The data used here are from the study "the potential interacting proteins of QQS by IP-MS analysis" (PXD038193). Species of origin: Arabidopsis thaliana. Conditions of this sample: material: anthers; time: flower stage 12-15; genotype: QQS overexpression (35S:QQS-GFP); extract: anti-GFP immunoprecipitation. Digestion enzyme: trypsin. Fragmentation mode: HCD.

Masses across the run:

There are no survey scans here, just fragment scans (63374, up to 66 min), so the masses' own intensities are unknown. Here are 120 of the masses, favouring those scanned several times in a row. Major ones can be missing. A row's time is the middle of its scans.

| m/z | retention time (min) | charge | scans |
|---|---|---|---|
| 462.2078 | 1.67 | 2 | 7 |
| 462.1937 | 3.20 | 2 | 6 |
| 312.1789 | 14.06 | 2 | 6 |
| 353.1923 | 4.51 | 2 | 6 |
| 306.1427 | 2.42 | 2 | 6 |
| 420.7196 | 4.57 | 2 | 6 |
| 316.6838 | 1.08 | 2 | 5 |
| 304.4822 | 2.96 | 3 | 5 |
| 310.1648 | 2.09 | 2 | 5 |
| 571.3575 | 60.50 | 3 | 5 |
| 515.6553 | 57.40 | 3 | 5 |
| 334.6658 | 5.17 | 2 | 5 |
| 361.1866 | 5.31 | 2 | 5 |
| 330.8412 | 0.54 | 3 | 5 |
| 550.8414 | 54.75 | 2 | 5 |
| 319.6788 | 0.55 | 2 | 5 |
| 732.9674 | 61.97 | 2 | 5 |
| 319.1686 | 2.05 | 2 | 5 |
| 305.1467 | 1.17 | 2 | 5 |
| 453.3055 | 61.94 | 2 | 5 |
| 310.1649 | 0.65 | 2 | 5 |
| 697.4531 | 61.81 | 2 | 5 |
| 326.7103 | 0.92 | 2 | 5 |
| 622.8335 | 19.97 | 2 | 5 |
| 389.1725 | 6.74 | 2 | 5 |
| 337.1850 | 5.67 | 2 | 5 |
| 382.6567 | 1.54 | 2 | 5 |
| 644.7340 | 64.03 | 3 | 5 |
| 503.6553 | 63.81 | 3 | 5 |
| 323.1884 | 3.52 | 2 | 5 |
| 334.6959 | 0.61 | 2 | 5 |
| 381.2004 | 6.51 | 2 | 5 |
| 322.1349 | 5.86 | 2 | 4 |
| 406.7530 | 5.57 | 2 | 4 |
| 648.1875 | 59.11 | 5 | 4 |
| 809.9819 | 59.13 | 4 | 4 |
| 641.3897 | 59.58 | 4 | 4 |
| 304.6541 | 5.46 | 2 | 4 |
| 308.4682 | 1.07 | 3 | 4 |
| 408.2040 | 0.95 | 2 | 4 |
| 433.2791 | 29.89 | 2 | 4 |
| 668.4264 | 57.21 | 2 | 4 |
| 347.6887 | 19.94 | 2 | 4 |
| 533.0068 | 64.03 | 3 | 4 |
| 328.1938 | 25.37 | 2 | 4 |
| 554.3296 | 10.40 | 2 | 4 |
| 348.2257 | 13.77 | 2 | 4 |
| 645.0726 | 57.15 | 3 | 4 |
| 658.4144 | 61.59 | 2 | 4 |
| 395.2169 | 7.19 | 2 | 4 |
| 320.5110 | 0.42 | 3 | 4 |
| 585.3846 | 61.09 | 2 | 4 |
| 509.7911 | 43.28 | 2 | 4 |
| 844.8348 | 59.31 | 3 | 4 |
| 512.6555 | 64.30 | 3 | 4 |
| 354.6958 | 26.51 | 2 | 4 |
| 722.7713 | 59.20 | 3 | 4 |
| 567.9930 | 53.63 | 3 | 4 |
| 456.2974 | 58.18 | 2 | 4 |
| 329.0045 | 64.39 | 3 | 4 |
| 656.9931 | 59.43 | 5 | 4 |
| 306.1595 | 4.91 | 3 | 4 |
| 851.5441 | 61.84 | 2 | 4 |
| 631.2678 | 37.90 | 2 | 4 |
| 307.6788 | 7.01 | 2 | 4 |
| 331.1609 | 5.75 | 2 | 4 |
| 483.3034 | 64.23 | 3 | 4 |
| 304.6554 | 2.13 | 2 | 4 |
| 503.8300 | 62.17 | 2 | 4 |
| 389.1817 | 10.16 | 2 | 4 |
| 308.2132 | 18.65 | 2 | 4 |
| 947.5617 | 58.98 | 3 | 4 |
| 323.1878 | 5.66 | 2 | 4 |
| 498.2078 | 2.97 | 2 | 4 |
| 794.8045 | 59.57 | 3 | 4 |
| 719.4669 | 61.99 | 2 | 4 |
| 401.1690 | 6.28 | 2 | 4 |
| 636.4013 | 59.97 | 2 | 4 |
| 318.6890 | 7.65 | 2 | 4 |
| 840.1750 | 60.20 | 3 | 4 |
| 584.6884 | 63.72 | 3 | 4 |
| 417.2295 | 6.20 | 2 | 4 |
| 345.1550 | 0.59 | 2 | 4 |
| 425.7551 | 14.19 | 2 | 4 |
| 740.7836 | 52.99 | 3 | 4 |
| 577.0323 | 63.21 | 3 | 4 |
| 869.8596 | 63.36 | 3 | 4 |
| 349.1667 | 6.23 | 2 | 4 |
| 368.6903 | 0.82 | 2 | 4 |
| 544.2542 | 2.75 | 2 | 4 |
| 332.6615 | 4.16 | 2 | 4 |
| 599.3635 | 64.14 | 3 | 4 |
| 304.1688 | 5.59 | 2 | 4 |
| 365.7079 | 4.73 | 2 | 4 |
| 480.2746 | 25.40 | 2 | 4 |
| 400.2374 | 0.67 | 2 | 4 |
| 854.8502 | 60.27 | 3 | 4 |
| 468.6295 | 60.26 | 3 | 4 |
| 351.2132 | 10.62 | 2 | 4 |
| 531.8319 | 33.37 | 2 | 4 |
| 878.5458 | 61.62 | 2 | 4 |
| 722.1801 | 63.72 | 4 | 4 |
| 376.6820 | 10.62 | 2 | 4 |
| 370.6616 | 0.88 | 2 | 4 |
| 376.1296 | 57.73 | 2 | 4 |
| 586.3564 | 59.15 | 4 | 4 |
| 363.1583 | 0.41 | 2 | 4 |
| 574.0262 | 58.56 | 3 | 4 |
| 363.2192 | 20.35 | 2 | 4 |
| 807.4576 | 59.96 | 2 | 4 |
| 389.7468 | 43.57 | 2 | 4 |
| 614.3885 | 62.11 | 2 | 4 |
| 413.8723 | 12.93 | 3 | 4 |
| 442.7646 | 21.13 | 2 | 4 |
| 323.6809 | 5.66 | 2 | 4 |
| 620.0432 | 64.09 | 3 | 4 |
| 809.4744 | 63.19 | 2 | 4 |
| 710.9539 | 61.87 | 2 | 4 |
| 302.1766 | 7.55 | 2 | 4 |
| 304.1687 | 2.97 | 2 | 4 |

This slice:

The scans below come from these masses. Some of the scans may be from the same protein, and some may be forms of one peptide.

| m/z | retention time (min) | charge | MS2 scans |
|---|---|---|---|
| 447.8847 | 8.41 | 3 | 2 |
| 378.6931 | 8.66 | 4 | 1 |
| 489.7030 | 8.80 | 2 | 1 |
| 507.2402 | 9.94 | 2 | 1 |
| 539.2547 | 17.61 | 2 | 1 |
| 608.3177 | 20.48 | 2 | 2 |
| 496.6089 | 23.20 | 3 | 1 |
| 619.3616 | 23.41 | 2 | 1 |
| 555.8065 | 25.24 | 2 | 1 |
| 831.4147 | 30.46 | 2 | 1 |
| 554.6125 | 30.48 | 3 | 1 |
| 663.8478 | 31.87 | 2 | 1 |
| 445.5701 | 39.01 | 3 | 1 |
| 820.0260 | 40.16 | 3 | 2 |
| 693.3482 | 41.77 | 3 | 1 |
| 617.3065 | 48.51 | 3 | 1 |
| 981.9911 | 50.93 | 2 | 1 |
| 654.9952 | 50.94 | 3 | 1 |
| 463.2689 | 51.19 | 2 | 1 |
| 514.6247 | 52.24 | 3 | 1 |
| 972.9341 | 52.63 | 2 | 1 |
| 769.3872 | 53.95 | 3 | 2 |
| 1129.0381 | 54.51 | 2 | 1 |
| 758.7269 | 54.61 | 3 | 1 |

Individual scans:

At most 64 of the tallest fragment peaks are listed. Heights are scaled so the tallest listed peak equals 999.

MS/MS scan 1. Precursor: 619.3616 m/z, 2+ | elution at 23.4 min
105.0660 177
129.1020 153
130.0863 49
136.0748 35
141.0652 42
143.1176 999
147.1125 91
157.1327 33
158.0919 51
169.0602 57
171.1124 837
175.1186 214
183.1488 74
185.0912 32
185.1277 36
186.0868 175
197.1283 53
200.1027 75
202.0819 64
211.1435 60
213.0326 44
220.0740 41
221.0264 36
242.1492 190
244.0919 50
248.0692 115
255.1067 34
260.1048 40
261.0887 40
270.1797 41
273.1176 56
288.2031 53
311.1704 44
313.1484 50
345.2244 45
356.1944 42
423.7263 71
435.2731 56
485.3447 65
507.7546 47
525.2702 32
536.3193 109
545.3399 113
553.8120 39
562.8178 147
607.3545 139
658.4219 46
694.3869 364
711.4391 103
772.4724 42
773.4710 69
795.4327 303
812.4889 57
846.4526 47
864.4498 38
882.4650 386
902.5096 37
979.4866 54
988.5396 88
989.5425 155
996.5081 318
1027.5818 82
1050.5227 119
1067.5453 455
Peak labels:
m/z 147.1125: y1 +K
m/z 485.3447: y4 +PLK
m/z 711.4391: y6 +PE
m/z 812.4889: y7 +T
m/z 1027.5818: y9 +SQ
m/z 562.8178: y10(2+) +P
m/z 211.1435: b2 +LP
m/z 129.1020: y1-18
m/z 130.0863: y1-17
m/z 553.8120: y10-18(2+)
m/z 183.1488: a2
m/z 270.1797: a3
Peptide: LPSQTPEPLKK (likely, 80%)

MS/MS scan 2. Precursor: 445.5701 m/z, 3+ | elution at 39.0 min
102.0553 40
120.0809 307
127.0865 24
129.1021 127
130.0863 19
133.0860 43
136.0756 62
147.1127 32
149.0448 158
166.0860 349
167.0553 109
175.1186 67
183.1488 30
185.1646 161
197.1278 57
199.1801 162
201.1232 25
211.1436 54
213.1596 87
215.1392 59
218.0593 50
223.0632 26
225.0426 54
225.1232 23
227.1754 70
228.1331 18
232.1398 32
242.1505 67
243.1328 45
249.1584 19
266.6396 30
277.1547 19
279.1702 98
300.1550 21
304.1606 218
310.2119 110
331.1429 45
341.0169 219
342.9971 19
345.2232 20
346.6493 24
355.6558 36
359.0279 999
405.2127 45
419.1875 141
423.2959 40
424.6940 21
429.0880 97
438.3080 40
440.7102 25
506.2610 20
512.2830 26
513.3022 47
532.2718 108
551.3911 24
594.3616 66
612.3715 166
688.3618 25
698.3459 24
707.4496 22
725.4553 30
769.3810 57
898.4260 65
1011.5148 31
Peak labels:
m/z 175.1186: y1 +R
m/z 304.1606: y2 +E
m/z 419.1875: y3 +D
m/z 532.2718: y4 +I
m/z 266.6396: y4(2+)
m/z 688.3618: y6 +GV
m/z 242.1505: b2 +LQ
m/z 405.2127: b3 +Y
m/z 225.1232: b2-17
m/z 102.0553: E immonium
m/z 136.0756: Y immonium
Peptide: LQYLEGVIDER (probable, 90%)
Further peaks fit a co-eluting peptide: LLVLEAADHLDK, 3+, precursor 446.25. Ions: y1 147.1127, b2 227.1754, y4 512.2830, y6 698.3459, y7 769.3810, y8 898.4260, y9 1011.5148

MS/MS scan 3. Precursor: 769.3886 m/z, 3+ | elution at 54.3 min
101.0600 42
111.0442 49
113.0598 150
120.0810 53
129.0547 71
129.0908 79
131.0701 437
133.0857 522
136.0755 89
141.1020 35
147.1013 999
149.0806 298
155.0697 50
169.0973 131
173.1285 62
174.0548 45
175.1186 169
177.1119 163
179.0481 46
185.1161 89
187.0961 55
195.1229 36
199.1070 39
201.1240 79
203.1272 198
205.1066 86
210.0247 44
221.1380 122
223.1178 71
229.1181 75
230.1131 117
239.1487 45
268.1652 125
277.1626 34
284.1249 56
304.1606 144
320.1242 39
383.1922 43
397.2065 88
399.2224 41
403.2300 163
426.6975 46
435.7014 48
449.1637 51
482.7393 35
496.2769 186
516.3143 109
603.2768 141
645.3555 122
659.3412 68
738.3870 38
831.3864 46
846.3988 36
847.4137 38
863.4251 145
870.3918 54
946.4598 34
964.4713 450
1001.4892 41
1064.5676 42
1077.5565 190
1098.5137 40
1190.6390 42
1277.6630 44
Peak labels:
m/z 175.1186: y1 +R
m/z 304.1606: y2 +E
m/z 403.2300: y3 +V
m/z 516.3143: y4 +I
m/z 645.3555: y5 +E
m/z 863.4251: y6 +W[Dioxidation]
m/z 964.4713: y7 +T
m/z 482.7393: y7(2+)
m/z 1077.5565: y8 +I
m/z 1190.6390: y9 +L
m/z 1277.6630: y10 +S
m/z 738.3870: y12(2+) +PT
m/z 229.1181: b2 +LD
m/z 397.2065: b4 +PA
m/z 496.2769: b5 +V
m/z 659.3412: b6 +Y
m/z 831.3864: b8 +GD
m/z 846.3988: y6-17
m/z 946.4598: y7-18
m/z 1098.5137: b11-18
m/z 201.1240: a2
m/z 268.1652: internal-PAV
m/z 284.1249: internal-DPA
m/z 383.1922: internal-DPAV
m/z 399.2224: internal-PTSL
m/z 449.1637: internal-TW[Dioxidation]E
m/z 603.2768: internal-PAVYGD
m/z 136.0755: Y immonium
Peptide: LDPAVYGDPTSLITW[Dioxidation]EIVER (probable, 90%)

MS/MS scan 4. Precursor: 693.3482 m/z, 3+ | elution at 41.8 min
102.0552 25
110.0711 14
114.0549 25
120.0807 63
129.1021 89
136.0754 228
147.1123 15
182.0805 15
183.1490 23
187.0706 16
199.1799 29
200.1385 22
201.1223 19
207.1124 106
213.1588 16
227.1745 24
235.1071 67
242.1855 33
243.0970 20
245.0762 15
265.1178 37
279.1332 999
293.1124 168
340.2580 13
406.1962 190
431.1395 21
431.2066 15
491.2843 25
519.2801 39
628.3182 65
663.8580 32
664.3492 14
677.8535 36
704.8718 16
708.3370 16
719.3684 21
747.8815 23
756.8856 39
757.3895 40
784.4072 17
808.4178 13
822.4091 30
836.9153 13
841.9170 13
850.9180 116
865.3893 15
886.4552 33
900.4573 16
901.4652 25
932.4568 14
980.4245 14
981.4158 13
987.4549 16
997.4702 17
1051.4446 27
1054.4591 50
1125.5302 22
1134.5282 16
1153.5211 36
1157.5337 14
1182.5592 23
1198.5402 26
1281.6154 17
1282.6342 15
Peak labels:
m/z 182.0805: y1 +Y
m/z 279.1332: y2 +P
m/z 836.9153: y16(2+)
m/z 293.1124: b2 +YE
m/z 406.1962: b3 +L
m/z 519.2801: b4 +L
m/z 628.3182: b11(2+)
m/z 677.8535: b12(2+) +V
m/z 756.8856: b14(2+) +TG
m/z 822.4091: b15(2+) +M
m/z 850.9180: b16(2+) +G
m/z 900.4573: b17(2+) +V
m/z 719.3684: b13-18(2+)
m/z 747.8815: b14-18(2+)
m/z 841.9170: b16-18(2+)
m/z 265.1178: a2
m/z 491.2843: a4
m/z 199.1799: internal-LL-28
m/z 201.1223: internal-VT
m/z 227.1745: internal-LL
m/z 242.1855: internal-LK
m/z 102.0552: E immonium
m/z 110.0711: H immonium
m/z 136.0754: Y immonium
m/z 757.3895: b14(2+)+i
Peptide: YELLKPTSEHGVTGMGVPY (confident, 99%)

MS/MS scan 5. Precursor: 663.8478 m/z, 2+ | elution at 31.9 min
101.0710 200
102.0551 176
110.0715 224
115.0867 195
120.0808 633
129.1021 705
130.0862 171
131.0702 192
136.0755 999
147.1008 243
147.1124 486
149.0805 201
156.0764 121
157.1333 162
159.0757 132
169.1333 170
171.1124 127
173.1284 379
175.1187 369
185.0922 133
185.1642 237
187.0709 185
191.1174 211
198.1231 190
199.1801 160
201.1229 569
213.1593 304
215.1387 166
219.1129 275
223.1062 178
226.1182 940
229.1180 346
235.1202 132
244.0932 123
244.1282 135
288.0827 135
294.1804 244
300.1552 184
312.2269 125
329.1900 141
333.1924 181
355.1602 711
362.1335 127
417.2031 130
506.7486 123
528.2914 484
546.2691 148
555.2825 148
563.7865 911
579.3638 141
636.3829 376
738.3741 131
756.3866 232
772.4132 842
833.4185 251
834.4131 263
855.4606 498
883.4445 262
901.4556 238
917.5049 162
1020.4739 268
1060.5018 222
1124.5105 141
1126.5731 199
Peak labels:
m/z 147.1124: y1 +K
m/z 294.1804: y2 +F
m/z 528.2914: y4 +PH
m/z 772.4132: y6 +PF
m/z 901.4556: y7 +E
m/z 1126.5731: y9 +PQ
m/z 563.7865: y9(2+)
m/z 201.1229: b2 +LS
m/z 129.1021: y1-18
m/z 130.0862: y1-17
m/z 883.4445: y7-18
m/z 506.7486: y8-17(2+)
m/z 173.1284: a2
m/z 355.1602: internal-PQE
m/z 101.0710: Q immonium
m/z 102.0551: E immonium
m/z 110.0715: H immonium
m/z 120.0808: F immonium
Peptide: LSPQEPFPHFK (confident, 99%)

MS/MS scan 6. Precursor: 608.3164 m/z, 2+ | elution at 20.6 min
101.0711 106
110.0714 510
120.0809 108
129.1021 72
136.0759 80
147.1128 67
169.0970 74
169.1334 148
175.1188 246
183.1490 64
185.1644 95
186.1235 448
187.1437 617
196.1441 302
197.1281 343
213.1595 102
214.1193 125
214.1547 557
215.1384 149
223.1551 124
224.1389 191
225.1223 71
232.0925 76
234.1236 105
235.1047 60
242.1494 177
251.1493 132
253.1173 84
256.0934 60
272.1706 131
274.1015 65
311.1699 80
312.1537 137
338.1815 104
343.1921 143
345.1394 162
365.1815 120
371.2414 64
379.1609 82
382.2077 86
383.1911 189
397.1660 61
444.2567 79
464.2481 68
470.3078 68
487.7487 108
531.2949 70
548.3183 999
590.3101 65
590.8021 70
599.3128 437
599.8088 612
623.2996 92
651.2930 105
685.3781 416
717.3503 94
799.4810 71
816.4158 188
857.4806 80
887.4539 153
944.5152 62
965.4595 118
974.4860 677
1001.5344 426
Peak labels:
m/z 175.1188: y1 +R
m/z 338.1815: y2 +Y
m/z 548.3183: y4 +PI
m/z 685.3781: y5 +H
m/z 343.1921: y5(2+)
m/z 816.4158: y6 +M
m/z 887.4539: y7 +A
m/z 974.4860: y8 +S
m/z 487.7487: y8(2+)
m/z 242.1494: b2 +QL
m/z 383.1911: b7(2+)
m/z 531.2949: y4-17
m/z 224.1389: b2-18
m/z 225.1223: b2-17
m/z 311.1699: b3-18
m/z 312.1537: b3-17
m/z 382.2077: b4-18
m/z 651.2930: b6-17
m/z 101.0711: a1
m/z 214.1547: a2
m/z 599.3128: prec-18(2+)
m/z 599.8088: prec-17(2+)
m/z 110.0714: H immonium
m/z 136.0759: Y immonium
Peptide: QLSAMHPIYR (confident, 99%)

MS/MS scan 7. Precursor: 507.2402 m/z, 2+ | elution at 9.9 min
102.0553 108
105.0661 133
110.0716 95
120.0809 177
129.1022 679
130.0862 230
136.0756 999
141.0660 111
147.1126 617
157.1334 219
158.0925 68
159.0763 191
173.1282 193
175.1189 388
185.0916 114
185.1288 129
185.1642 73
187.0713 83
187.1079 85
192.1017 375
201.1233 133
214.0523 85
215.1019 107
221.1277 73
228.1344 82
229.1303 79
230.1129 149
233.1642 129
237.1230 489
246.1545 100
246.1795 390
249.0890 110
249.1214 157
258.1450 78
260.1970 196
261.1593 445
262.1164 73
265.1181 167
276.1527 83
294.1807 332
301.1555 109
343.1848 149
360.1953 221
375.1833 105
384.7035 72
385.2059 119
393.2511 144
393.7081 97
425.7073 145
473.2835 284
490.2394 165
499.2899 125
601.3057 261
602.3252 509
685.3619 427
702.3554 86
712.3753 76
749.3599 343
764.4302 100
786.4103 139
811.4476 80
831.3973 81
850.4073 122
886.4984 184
Peak labels:
m/z 175.1189: y1 +R
m/z 246.1545: y2 +A
m/z 360.1953: y3 +N
m/z 473.2835: y4 +I
m/z 602.3252: y5 +E
m/z 749.3599: y6 +M[Oxidation]
m/z 375.1833: y6(2+)
m/z 850.4073: y7 +T
m/z 425.7073: y7(2+)
m/z 265.1181: b2 +YT
m/z 158.0925: y1-17
m/z 229.1303: y2-17
m/z 685.3619: y6-64
m/z 343.1848: y6-64(2+)
m/z 786.4103: y7-64
m/z 393.7081: y7-64(2+)
m/z 237.1230: a2
m/z 102.0553: E immonium
m/z 136.0756: Y immonium
Peptide: YTM[Oxidation]EINAR (confident, 99%)

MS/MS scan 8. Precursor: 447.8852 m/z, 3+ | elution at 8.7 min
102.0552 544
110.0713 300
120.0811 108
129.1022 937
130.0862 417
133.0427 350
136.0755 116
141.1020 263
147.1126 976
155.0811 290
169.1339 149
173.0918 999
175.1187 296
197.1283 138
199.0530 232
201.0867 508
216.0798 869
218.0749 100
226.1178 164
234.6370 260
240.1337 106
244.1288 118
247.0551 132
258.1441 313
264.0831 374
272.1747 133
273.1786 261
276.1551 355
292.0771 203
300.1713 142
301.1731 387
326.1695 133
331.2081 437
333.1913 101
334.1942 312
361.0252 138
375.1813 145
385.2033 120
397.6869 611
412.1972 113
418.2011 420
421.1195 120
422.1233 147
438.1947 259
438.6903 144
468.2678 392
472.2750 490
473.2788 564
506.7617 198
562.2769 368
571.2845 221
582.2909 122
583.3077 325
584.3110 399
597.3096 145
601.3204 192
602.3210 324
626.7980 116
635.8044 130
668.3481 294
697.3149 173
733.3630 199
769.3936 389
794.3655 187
Peak labels:
m/z 175.1187: y1 +R
m/z 331.2081: y3 +GV
m/z 468.2678: y4 +H
m/z 234.6370: y4(2+)
m/z 597.3096: y5 +E
m/z 668.3481: y6 +A
m/z 769.3936: y7 +T
m/z 385.2033: y7(2+)
m/z 506.7617: y9(2+) +DK
m/z 571.2845: y10(2+) +E
m/z 635.8044: y11(2+) +E
m/z 201.0867: b2 +AE
m/z 562.2769: y10-18(2+)
m/z 626.7980: y11-18(2+)
m/z 173.0918: a2
m/z 102.0552: E immonium
m/z 110.0713: H immonium
Peptide: AEEDKTAEHGVR (confident, 99%)

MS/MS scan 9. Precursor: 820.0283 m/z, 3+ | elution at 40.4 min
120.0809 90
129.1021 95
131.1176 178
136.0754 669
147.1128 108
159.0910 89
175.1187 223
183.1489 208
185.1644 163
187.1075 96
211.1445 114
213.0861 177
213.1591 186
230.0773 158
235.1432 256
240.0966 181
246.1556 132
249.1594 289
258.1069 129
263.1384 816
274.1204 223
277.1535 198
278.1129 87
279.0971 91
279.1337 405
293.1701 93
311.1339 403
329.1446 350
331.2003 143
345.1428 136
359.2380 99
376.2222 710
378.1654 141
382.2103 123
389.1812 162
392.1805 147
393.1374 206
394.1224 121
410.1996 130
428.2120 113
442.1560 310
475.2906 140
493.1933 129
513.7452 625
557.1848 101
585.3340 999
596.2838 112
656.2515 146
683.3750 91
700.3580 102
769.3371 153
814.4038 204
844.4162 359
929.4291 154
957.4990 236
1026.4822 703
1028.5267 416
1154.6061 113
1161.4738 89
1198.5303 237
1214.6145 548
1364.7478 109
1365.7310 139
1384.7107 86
Peak labels:
m/z 175.1187: y1 +R
m/z 246.1556: y2 +A
m/z 359.2380: y3 +L
m/z 585.3340: y5 +PE
m/z 293.1701: y5(2+)
m/z 700.3580: y6 +D
m/z 814.4038: y7 +N
m/z 929.4291: y8 +D
m/z 1026.4822: y9 +P
m/z 513.7452: y9(2+)
m/z 1198.5303: y11 +GD
m/z 277.1535: b2 +IY
m/z 392.1805: b3 +D
m/z 769.3371: b6 +YDV
m/z 1161.4738: b9 +YND
m/z 249.1594: a2
m/z 329.1446: internal-NDV
m/z 378.1654: internal-YDV
m/z 393.1374: internal-YND
m/z 394.1224: internal-DYD
m/z 442.1560: internal-YDY
m/z 493.1933: internal-DYDV
m/z 557.1848: internal-YDYD
m/z 136.0754: Y immonium
Peptide: IYDYDVYNDVGDPDNDPELAR (confident, 99%)

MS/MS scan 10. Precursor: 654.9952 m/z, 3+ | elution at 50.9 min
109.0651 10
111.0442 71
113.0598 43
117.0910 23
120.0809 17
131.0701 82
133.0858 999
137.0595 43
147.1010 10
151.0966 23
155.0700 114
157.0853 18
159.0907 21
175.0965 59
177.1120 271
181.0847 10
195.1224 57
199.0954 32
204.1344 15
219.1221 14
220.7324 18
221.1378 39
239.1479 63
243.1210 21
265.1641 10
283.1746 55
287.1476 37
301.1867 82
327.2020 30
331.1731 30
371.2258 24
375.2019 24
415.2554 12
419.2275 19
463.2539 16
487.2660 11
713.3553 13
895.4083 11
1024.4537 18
Peak labels:
m/z 204.1344: y2 +GK
m/z 301.1867: y3 +P
m/z 151.0966: y3(2+)
m/z 487.2660: y4 +W
m/z 895.4083: y7 +TC[Carbamidomethyl]F
m/z 1024.4537: y8 +E
m/z 713.3553: b8
m/z 283.1746: y3-18
m/z 120.0809: F immonium
m/z 159.0907: W immonium
Peptide: QSLVNGGGIIETC[Carbamidomethyl]FWPGK (probable, 90%)

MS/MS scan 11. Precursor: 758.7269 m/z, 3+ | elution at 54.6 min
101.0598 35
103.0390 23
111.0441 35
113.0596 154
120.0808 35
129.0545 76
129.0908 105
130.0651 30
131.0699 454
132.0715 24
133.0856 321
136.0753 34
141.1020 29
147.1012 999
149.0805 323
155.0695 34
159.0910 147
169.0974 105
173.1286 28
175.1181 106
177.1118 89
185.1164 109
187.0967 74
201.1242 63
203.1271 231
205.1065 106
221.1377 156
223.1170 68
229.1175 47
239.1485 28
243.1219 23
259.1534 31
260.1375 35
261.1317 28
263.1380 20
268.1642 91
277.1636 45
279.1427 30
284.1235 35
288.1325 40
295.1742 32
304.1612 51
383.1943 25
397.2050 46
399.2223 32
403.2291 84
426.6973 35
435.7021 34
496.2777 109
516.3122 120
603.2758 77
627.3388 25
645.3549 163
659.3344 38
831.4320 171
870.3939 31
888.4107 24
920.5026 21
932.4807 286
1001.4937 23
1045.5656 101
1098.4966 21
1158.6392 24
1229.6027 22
Relative to scan 3, this peptide measures about 31.99 Da lighter. Shared peaks include scan 3's b4, b5, b6, y1, y2, y3, y4 and y5. Moved by the same mass: scan 3's y6 to 831.4320, y7 to 932.4807, y8 to 1045.5656, y9 to 1158.6392.
Peak labels:
m/z 175.1181: y1 +R
m/z 304.1612: y2 +E
m/z 403.2291: y3 +V
m/z 516.3122: y4 +I
m/z 645.3549: y5 +E
m/z 831.4320: y6 +W
m/z 932.4807: y7 +T
m/z 1045.5656: y8 +I
m/z 1158.6392: y9 +L
m/z 229.1175: b2 +LD
m/z 397.2050: b4 +PA
m/z 496.2777: b5 +V
m/z 659.3344: b6 +Y
m/z 1229.6027: b12
m/z 627.3388: y5-18
m/z 1098.4966: b11-18
m/z 201.1242: a2
m/z 268.1642: internal-PAV
m/z 284.1235: internal-DPA
m/z 383.1943: internal-DPAV
m/z 399.2223: internal-PTSL
m/z 603.2758: internal-PAVYGD
m/z 136.0753: Y immonium
m/z 159.0910: W immonium
Peptide: LDPAVYGDPTSLITWEIVER (confident, 99%)

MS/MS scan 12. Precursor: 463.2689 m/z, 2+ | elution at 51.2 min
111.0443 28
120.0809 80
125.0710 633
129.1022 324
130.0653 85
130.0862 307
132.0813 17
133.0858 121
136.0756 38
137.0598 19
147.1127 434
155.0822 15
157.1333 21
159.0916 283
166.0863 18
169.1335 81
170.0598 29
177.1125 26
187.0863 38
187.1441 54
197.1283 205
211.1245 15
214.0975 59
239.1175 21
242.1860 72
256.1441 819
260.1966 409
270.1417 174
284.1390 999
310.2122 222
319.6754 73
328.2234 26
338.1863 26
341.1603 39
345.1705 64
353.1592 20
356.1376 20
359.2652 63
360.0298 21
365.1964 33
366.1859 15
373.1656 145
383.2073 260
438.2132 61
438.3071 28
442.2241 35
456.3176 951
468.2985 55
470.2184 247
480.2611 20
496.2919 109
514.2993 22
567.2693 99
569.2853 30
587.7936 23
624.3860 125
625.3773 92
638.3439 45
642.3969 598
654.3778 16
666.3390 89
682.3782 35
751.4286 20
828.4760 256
Peak labels:
m/z 147.1127: y1 +K
m/z 260.1966: y2 +L
m/z 359.2652: y3 +V
m/z 456.3176: y4 +P
m/z 642.3969: y5 +W
m/z 828.4760: y6 +W
m/z 284.1390: b2 +PW
m/z 470.2184: b3 +W
m/z 567.2693: b4 +P
m/z 666.3390: b5 +V
m/z 129.1022: y1-18
m/z 130.0862: y1-17
m/z 242.1860: y2-18
m/z 438.3071: y4-18
m/z 256.1441: a2
m/z 442.2241: a3
m/z 638.3439: a5
m/z 169.1335: internal-PV-28
m/z 197.1283: internal-PV
m/z 310.2122: internal-PVL
m/z 345.1705: internal-WW-28
m/z 373.1656: internal-WW
m/z 383.2073: internal-WPV
m/z 496.2919: internal-WPVL
m/z 569.2853: internal-WWPV
m/z 159.0916: W immonium
Peptide: PWWPVLK (confident, 99%)

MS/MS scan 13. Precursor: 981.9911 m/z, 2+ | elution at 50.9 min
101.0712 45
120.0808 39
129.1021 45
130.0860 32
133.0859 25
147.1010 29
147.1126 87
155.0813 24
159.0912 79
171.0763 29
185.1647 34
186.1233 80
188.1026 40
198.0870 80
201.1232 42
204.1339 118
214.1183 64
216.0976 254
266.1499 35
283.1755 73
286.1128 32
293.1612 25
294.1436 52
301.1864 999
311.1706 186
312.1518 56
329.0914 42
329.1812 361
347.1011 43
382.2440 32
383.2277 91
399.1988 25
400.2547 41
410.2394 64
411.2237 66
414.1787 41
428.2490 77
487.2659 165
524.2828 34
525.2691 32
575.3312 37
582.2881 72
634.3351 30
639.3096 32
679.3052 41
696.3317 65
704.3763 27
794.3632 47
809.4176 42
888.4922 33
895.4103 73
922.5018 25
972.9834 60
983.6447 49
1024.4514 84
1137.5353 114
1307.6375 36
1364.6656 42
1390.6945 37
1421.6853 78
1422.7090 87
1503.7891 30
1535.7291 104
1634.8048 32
The same neutral mass as scan 10, at another charge and at about the same time. Recurring here: scan 10's y2, y3, y4, y7 and y8.
Peak labels:
m/z 147.1126: y1 +K
m/z 204.1339: y2 +G
m/z 301.1864: y3 +P
m/z 487.2659: y4 +W
m/z 634.3351: y5 +F
m/z 794.3632: y6 +C[Carbamidomethyl]
m/z 895.4103: y7 +T
m/z 1024.4514: y8 +E
m/z 1137.5353: y9 +I
m/z 1307.6375: y11 +GI
m/z 1364.6656: y12 +G
m/z 1421.6853: y13 +G
m/z 1535.7291: y14 +N
m/z 1634.8048: y15 +V
m/z 216.0976: b2 +QS
m/z 329.1812: b3 +L
m/z 428.2490: b4 +V
m/z 129.1021: y1-18
m/z 130.0860: y1-17
m/z 186.1233: y2-18
m/z 283.1755: y3-18
m/z 198.0870: b2-18
m/z 311.1706: b3-18
m/z 312.1518: b3-17
m/z 410.2394: b4-18
m/z 411.2237: b4-17
m/z 524.2828: b5-18
m/z 525.2691: b5-17
m/z 582.2881: b6-17
m/z 639.3096: b7-17
m/z 696.3317: b8-17
m/z 809.4176: b9-17
m/z 922.5018: b10-17
m/z 101.0712: a1
m/z 188.1026: a2
m/z 400.2547: a4
m/z 972.9834: prec-18(2+)
m/z 155.0813: internal-PG
m/z 201.1232: internal-SL
m/z 214.1183: internal-VN
m/z 286.1128: internal-NGGG
m/z 120.0808: F immonium
m/z 159.0912: W immonium
Peptide: QSLVNGGGIIETC[Carbamidomethyl]FWPGK (confident, 99%)

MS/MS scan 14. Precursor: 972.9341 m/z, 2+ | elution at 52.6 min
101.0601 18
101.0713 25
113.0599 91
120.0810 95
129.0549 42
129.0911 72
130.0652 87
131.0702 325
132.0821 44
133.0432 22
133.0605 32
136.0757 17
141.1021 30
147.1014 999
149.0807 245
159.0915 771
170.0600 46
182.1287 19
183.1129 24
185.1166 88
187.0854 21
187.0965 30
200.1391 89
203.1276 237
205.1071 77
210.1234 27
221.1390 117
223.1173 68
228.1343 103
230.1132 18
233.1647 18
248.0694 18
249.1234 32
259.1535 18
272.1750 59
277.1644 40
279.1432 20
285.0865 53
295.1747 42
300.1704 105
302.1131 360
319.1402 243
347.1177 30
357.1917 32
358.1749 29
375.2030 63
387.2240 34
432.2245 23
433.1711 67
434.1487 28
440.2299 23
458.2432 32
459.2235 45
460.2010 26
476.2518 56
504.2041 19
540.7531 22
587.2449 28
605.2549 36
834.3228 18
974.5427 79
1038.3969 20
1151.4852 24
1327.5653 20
Peak labels:
m/z 133.0605: y1 +N
m/z 319.1402: y2 +W
m/z 432.2245: y3 +L
m/z 228.1343: b2 +QV
m/z 375.2030: b3 +F
m/z 476.2518: b4 +T
m/z 1327.5653: b12
m/z 302.1131: y2-17
m/z 210.1234: b2-18
m/z 357.1917: b3-18
m/z 358.1749: b3-17
m/z 458.2432: b4-18
m/z 459.2235: b4-17
m/z 101.0713: a1
m/z 200.1391: a2
m/z 433.1711: internal-PGYD
m/z 434.1487: internal-SC[Carbamidomethyl]W
m/z 460.2010: internal-C[Carbamidomethyl]WL
m/z 605.2549: internal-PGYDAT
m/z 120.0810: F immonium
m/z 133.0432: C(cam) immonium
m/z 136.0757: Y immonium
m/z 159.0915: W immonium
Peptide: QVFTPGYDATSC[Carbamidomethyl]WLWN (probable, 90%)

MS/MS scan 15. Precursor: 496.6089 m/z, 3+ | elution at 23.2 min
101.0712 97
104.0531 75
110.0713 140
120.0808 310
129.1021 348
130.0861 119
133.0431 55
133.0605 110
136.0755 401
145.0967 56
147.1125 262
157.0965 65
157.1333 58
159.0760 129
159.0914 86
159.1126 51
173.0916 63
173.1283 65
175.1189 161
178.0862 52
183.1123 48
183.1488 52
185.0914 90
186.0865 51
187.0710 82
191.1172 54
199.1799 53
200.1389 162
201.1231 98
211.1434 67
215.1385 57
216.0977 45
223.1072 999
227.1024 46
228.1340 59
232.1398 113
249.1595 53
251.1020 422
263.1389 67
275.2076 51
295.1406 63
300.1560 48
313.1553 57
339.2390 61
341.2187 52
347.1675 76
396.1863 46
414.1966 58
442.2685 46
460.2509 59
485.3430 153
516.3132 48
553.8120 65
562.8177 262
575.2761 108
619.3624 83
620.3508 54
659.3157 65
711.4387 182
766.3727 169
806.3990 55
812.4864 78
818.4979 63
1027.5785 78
Peak labels:
m/z 147.1125: y1 +K
m/z 275.2076: y2 +K
m/z 485.3430: y4 +PL
m/z 711.4387: y6 +PE
m/z 812.4864: y7 +T
m/z 1027.5785: y9 +SQ
m/z 562.8177: y10(2+) +P
m/z 619.3624: y11(2+) +L
m/z 251.1020: b2 +SY
m/z 129.1021: y1-18
m/z 130.0861: y1-17
m/z 553.8120: y10-18(2+)
m/z 223.1072: a2
m/z 157.0965: internal-PS-28
m/z 183.1488: internal-LP-28
m/z 185.0914: internal-PS
m/z 211.1434: internal-LP
m/z 216.0977: internal-SQ
m/z 227.1024: internal-PE
m/z 339.2390: internal-PLK
m/z 414.1966: internal-PSQT
m/z 101.0712: Q immonium
m/z 136.0755: Y immonium
Peptide: SYLPSQTPEPLKK (confident, 99%)

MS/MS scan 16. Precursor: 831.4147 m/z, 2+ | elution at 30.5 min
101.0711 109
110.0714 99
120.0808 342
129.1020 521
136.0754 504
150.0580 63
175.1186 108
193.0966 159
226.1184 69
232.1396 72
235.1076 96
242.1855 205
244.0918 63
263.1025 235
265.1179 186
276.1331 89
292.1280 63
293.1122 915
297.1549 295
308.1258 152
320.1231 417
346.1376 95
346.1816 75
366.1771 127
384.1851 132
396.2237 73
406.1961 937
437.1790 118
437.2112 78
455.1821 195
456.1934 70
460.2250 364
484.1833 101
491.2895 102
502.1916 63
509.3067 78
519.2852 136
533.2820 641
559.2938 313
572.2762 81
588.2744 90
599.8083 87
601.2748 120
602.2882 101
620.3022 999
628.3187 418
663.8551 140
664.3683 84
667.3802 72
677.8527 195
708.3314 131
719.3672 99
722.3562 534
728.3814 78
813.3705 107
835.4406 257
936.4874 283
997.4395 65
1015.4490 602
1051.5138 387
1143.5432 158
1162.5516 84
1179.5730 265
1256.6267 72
Relative to scan 4, this peptide measures about 416.21 Da lighter. Recurring here: that scan's b2, b3, b4, b11(2+) and b12(2+).
Peak labels:
m/z 150.0580: y1 +M
m/z 308.1258: y3 +TG
m/z 601.2748: y6 +HGV
m/z 1015.4490: y10
m/z 1143.5432: y11 +K
m/z 572.2762: y11(2+)
m/z 1256.6267: y12 +L
m/z 293.1122: b2 +YE
m/z 406.1961: b3 +L
m/z 519.2852: b4 +L
m/z 599.8083: b10(2+)
m/z 628.3187: b11(2+) +G
m/z 677.8527: b12(2+) +V
m/z 728.3814: b13(2+) +T
m/z 997.4395: y10-18
m/z 620.3022: y12-17(2+)
m/z 719.3672: b13-18(2+)
m/z 265.1179: a2
m/z 242.1855: internal-LK
m/z 110.0714: H immonium
m/z 136.0754: Y immonium
Peptide: YELLKPTSEHGVTGM (confident, 99%)

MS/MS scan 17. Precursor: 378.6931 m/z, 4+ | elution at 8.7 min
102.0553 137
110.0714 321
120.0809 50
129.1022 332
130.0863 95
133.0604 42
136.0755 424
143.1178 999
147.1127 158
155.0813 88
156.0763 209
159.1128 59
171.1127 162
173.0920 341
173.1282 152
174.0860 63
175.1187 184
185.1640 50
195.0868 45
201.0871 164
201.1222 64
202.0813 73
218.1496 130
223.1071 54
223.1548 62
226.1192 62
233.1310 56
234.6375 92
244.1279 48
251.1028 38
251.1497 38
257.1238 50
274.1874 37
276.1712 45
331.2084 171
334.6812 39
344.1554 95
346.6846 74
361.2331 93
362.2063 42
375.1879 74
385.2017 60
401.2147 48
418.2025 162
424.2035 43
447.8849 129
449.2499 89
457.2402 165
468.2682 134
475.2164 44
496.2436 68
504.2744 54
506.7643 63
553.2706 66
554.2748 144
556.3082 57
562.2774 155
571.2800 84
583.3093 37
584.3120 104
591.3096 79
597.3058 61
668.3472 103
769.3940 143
Against scan 8, this peptide measures about 170.11 Da heavier. The peaks in common include scan 8's y4, y4(2+), y5, y6, y7, y7(2+), y9(2+) and y10(2+).
Peak labels:
m/z 175.1187: y1 +R
m/z 274.1874: y2 +V
m/z 331.2084: y3 +G
m/z 468.2682: y4 +H
m/z 234.6375: y4(2+)
m/z 597.3058: y5 +E
m/z 668.3472: y6 +A
m/z 334.6812: y6(2+)
m/z 769.3940: y7 +T
m/z 385.2017: y7(2+)
m/z 449.2499: y8(2+) +K
m/z 506.7643: y9(2+) +D
m/z 571.2800: y10(2+) +E
m/z 424.2035: y11(3+) +E
m/z 447.8849: y12(3+) +A
m/z 171.1127: b2 +GL
m/z 562.2774: y10-18(2+)
m/z 143.1178: a2
m/z 155.0813: internal-TA-18
m/z 173.0920: internal-TA
m/z 195.0868: internal-HG
m/z 201.0871: internal-AE
m/z 244.1279: internal-DK
m/z 102.0553: E immonium
m/z 110.0714: H immonium
Peptide: GLAEEDKTAEHGVR (confident, 99%)

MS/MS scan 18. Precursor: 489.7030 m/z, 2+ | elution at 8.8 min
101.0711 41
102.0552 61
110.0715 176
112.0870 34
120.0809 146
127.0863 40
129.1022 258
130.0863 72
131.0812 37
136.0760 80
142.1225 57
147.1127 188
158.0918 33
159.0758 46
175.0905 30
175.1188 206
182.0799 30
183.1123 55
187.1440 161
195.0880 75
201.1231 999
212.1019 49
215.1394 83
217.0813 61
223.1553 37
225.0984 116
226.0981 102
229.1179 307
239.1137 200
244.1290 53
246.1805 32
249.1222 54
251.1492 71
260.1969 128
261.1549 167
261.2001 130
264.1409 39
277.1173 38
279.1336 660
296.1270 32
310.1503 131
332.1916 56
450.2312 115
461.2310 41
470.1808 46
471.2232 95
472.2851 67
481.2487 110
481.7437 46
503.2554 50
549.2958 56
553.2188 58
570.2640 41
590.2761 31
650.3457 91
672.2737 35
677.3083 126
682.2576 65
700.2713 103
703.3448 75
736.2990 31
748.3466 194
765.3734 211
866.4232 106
Peak labels:
m/z 182.0799: y1 +Y
m/z 279.1336: y2 +P
m/z 239.1137: b2 +TH
m/z 310.1503: b3 +A
m/z 470.1808: b4 +C[Carbamidomethyl]
m/z 700.2713: b6 +TE
m/z 553.2188: b5-18
m/z 682.2576: b6-18
m/z 672.2737: a6
m/z 102.0552: E immonium
m/z 110.0715: H immonium
m/z 136.0760: Y immonium
Peptide: THAC[Carbamidomethyl]TEPY (confident, 98%)

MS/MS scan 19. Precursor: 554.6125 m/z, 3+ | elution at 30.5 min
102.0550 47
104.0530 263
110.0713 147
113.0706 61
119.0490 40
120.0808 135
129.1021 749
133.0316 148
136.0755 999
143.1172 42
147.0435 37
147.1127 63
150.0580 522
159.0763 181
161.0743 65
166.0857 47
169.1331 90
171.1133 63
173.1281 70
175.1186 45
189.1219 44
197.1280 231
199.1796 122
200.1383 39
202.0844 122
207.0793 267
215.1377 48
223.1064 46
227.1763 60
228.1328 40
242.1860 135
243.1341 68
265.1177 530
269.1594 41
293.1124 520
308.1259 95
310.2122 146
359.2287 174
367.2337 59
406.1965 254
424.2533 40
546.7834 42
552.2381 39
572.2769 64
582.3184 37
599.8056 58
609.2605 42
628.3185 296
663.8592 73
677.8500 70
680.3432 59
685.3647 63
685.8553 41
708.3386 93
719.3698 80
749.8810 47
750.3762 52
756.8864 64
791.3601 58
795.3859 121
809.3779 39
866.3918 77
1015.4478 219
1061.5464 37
Same neutral mass as scan 16, at another charge and at about the same time. Recurring here: scan 16's b3, b10(2+), b11(2+), b12(2+), y1, y3, y10 and y11(2+).
Peak labels:
m/z 150.0580: y1 +M
m/z 207.0793: y2 +G
m/z 308.1259: y3 +T
m/z 1015.4478: y10
m/z 572.2769: y11(2+) +K
m/z 685.3647: y13(2+) +LL
m/z 749.8810: y14(2+) +E
m/z 293.1124: b2 +YE
m/z 406.1965: b3 +L
m/z 1061.5464: b9
m/z 599.8056: b10(2+) +H
m/z 628.3185: b11(2+) +G
m/z 677.8500: b12(2+) +V
m/z 756.8864: b14(2+) +TG
m/z 719.3698: b13-18(2+)
m/z 265.1177: a2
m/z 159.0763: internal-TG
m/z 199.1796: internal-LL-28
m/z 215.1377: internal-EL-28
m/z 227.1763: internal-LL
m/z 242.1860: internal-LK
m/z 243.1341: internal-EL
m/z 552.2381: internal-PTSEH
m/z 609.2605: internal-PTSEHG
m/z 102.0550: E immonium
m/z 104.0530: M immonium
m/z 110.0713: H immonium
m/z 136.0755: Y immonium
m/z 750.3762: y14(2+)+i
Peptide: YELLKPTSEHGVTGM (confident, 99%)

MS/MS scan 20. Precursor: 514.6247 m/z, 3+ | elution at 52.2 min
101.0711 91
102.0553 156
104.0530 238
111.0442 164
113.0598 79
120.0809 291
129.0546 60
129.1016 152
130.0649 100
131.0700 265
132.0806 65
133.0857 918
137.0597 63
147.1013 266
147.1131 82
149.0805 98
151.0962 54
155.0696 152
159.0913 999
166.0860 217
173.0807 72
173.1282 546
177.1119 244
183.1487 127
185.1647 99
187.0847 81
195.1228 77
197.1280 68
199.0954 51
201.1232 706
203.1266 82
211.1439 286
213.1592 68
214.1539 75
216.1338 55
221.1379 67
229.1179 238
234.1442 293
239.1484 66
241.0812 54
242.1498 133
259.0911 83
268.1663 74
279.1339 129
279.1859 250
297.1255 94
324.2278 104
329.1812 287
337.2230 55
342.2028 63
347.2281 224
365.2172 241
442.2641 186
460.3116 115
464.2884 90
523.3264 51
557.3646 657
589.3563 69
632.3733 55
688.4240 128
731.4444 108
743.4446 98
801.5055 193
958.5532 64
Peak labels:
m/z 147.1131: y1 +K
m/z 234.1442: y2 +S
m/z 347.2281: y3 +I
m/z 460.3116: y4 +L
m/z 557.3646: y5 +P
m/z 279.1859: y5(2+)
m/z 743.4446: y6 +W
m/z 201.1232: b2 +SI
m/z 329.1812: b3 +Q
m/z 442.2641: b4 +L
m/z 129.1016: y1-18
m/z 216.1338: y2-18
m/z 523.3264: b5-18
m/z 173.1282: a2
m/z 324.2278: internal-PLI
m/z 342.2028: internal-LVE
m/z 101.0711: Q immonium
m/z 102.0553: E immonium
m/z 159.0913: W immonium
Peptide: SIQLVEEWPLISK (confident, 99%)

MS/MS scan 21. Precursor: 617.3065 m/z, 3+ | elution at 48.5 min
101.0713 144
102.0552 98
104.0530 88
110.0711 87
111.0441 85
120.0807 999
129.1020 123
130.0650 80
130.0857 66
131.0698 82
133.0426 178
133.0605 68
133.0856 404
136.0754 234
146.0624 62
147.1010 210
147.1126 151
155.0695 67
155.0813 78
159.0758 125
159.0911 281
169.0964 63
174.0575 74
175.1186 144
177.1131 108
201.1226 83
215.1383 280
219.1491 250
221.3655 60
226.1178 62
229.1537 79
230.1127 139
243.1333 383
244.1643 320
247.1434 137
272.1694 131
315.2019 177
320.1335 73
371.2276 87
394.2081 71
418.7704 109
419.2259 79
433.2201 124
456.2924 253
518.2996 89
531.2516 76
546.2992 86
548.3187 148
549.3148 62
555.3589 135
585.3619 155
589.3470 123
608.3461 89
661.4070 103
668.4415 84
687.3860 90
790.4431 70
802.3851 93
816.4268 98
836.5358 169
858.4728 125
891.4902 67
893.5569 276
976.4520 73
Peak labels:
m/z 147.1126: y1 +K
m/z 244.1643: y2 +P
m/z 315.2019: y3 +A
m/z 687.3860: y6 +SWV
m/z 816.4268: y7 +E
m/z 976.4520: y8 +C[Carbamidomethyl]
m/z 129.1020: y1-18
m/z 130.0857: y1-17
m/z 394.2081: b5-18
m/z 608.3461: b7-18
m/z 102.0552: E immonium
m/z 120.0807: F immonium
m/z 133.0426: C(cam) immonium
m/z 159.0911: W immonium
Peptide: LPGGSITFTC[Carbamidomethyl]ESWVAPK (possible, 45%); or LPGGSLTFTC[Carbamidomethyl]ESWVAPK (possible, 45%)

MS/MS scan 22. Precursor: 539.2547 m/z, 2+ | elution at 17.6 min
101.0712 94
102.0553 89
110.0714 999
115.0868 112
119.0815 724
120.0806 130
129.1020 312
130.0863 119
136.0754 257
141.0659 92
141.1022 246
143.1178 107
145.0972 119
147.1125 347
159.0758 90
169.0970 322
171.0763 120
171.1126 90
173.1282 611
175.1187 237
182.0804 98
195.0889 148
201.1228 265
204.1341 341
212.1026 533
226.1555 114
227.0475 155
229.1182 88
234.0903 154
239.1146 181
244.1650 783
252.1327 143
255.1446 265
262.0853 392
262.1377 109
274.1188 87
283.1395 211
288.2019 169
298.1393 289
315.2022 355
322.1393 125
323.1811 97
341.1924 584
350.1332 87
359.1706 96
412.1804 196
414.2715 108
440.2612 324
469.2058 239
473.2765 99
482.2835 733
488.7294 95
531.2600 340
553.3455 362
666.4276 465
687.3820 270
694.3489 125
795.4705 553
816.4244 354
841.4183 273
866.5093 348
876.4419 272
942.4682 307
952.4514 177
Peak labels:
m/z 147.1125: y1 +K
m/z 244.1650: y2 +P
m/z 315.2022: y3 +A
m/z 414.2715: y4 +V
m/z 687.3820: y6 +SW
m/z 816.4244: y7 +E
m/z 488.7294: y8(2+) +C[Carbamidomethyl]
m/z 262.0853: b2 +TC[Carbamidomethyl]
m/z 129.1020: y1-18
m/z 130.0863: y1-17
m/z 226.1555: y2-18
m/z 234.0903: a2
m/z 102.0553: E immonium
Peptide: TC[Carbamidomethyl]ESWVAPK (confident, 99%)

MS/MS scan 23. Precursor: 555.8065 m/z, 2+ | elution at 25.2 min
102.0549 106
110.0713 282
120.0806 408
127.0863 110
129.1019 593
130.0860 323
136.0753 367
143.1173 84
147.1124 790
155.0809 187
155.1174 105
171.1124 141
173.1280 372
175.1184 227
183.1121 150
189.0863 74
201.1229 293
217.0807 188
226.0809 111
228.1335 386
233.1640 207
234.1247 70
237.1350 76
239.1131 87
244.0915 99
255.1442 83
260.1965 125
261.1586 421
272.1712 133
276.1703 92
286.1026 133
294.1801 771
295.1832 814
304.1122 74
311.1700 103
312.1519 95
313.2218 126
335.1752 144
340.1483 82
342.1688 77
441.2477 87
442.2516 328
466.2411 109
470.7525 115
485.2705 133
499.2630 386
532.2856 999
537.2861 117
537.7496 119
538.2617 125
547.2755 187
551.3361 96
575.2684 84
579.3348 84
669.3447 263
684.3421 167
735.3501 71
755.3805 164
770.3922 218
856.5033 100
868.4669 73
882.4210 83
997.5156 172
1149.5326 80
Peak labels:
m/z 175.1184: y1 +R
m/z 272.1712: y2 +P
m/z 532.2856: y4 +PY
m/z 669.3447: y5 +H
m/z 335.1752: y5(2+)
m/z 770.3922: y6 +T
m/z 470.7525: y8(2+) +GL
m/z 997.5156: y9 +G
m/z 499.2630: y9(2+)
m/z 171.1124: b2 +IG
m/z 228.1335: b3 +G
m/z 255.1442: y2-17
m/z 143.1173: a2
m/z 110.0713: H immonium
m/z 136.0753: Y immonium
Peptide: IGGLTHPYPR (confident, 99%)

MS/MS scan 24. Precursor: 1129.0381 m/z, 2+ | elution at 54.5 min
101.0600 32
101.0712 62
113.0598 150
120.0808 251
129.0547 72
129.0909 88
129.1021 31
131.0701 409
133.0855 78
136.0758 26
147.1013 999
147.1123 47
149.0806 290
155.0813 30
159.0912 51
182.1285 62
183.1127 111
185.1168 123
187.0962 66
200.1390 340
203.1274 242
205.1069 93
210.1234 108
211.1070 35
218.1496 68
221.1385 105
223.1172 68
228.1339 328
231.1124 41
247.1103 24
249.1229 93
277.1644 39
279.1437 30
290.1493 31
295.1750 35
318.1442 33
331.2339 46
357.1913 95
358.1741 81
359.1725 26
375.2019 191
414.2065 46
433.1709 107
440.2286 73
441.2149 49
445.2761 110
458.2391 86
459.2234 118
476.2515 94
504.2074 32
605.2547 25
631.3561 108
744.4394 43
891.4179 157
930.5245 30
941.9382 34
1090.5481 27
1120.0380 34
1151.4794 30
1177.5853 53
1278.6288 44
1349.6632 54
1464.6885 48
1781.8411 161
Compared with scan 14, the neutral mass is about 312.21 Da heavier. Shared peaks include that scan's b2, b3 and b4. Moved by the same mass: that scan's y1 to 445.2761 (y4 here), y2 to 631.3561 (y5 here), y3 to 744.4394 (y6 here).
Peak labels:
m/z 147.1123: y1 +K
m/z 218.1496: y2 +A
m/z 331.2339: y3 +L
m/z 445.2761: y4 +N
m/z 631.3561: y5 +W
m/z 744.4394: y6 +L
m/z 930.5245: y7 +W
m/z 1090.5481: y8 +C[Carbamidomethyl]
m/z 1177.5853: y9 +S
m/z 1278.6288: y10 +T
m/z 1349.6632: y11 +A
m/z 1464.6885: y12 +D
m/z 1781.8411: y15 +PGY
m/z 891.4179: y15(2+)
m/z 941.9382: y16(2+) +T
m/z 228.1339: b2 +QV
m/z 375.2019: b3 +F
m/z 476.2515: b4 +T
m/z 129.1021: y1-18
m/z 210.1234: b2-18
m/z 211.1070: b2-17
m/z 357.1913: b3-18
m/z 358.1741: b3-17
m/z 458.2391: b4-18
m/z 459.2234: b4-17
m/z 101.0712: a1
m/z 200.1390: a2
m/z 1120.0380: prec-18(2+)
m/z 155.0813: internal-PG
m/z 231.1124: internal-FT-18
m/z 249.1229: internal-FT
m/z 318.1442: internal-PGY
m/z 433.1709: internal-PGYD
m/z 504.2074: internal-PGYDA
m/z 605.2547: internal-PGYDAT
m/z 120.0808: F immonium
m/z 136.0758: Y immonium
m/z 159.0912: W immonium
Peptide: QVFTPGYDATSC[Carbamidomethyl]WLWNLAK (confident, 99%)

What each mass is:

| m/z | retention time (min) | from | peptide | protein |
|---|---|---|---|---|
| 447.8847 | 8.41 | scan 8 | AEEDKTAEHGVR | LOX2 |
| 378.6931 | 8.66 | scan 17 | GLAEEDKTAEHGVR | LOX2 |
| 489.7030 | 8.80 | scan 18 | THAC[Carbamidomethyl]TEPY | LOX2 |
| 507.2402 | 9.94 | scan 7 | YTM[Oxidation]EINAR | LOX2 |
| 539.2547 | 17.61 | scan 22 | TC[Carbamidomethyl]ESWVAPK | LOX2 |
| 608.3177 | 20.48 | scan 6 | QLSAMHPIYR | LOX2 |
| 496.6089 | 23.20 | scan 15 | SYLPSQTPEPLKK | LOX2 |
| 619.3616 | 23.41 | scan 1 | LPSQTPEPLKK (uncertain) | LOX2, if the peptide is right |
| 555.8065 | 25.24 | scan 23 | IGGLTHPYPR | LOX2 |
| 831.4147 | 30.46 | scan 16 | YELLKPTSEHGVTGM | LOX2 |
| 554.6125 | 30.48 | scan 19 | YELLKPTSEHGVTGM | LOX2 |
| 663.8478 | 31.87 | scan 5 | LSPQEPFPHFK | LOX2 |
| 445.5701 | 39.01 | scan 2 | LQYLEGVIDER | LOX2 |
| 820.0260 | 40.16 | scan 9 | IYDYDVYNDVGDPDNDPELAR | LOX2 |
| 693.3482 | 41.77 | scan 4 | YELLKPTSEHGVTGMGVPY | LOX2 |
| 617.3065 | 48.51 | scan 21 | LPGGSITFTC[Carbamidomethyl]ESWVAPK (I or L uncertain) | LOX2 |
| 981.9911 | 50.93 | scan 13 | QSLVNGGGIIETC[Carbamidomethyl]FWPGK | LOX2 |
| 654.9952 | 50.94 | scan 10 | QSLVNGGGIIETC[Carbamidomethyl]FWPGK | LOX2 |
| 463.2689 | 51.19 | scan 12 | PWWPVLK | LOX2 |
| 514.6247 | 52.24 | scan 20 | SIQLVEEWPLISK | LOX2 |
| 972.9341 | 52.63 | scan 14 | QVFTPGYDATSC[Carbamidomethyl]WLWN | LOX2 |
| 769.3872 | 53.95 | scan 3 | LDPAVYGDPTSLITW[Dioxidation]EIVER | LOX2 |
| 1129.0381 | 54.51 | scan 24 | QVFTPGYDATSC[Carbamidomethyl]WLWNLAK | LOX2 |
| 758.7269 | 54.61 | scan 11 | LDPAVYGDPTSLITWEIVER | LOX2 |

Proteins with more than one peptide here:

- Scans 2, 3, 4, 5, 6, 7, 8, 9, 10, 11, 12, 13, 14, 15, 16, 17, 18, 19, 20, 21, 22, 23 and 24: 20 peptides of Lipoxygenase 2, chloroplastic (LOX2, P38418). These scans cover residues 172-188, 202-214, 240-260, 263-272, 332-342, 412-444, 520-538, 558-565, 572-581, 589-596, 599-616, 645-658, 720-726, 847-857 and 874-892 of its 896 residues. Scan 1 may belong here too.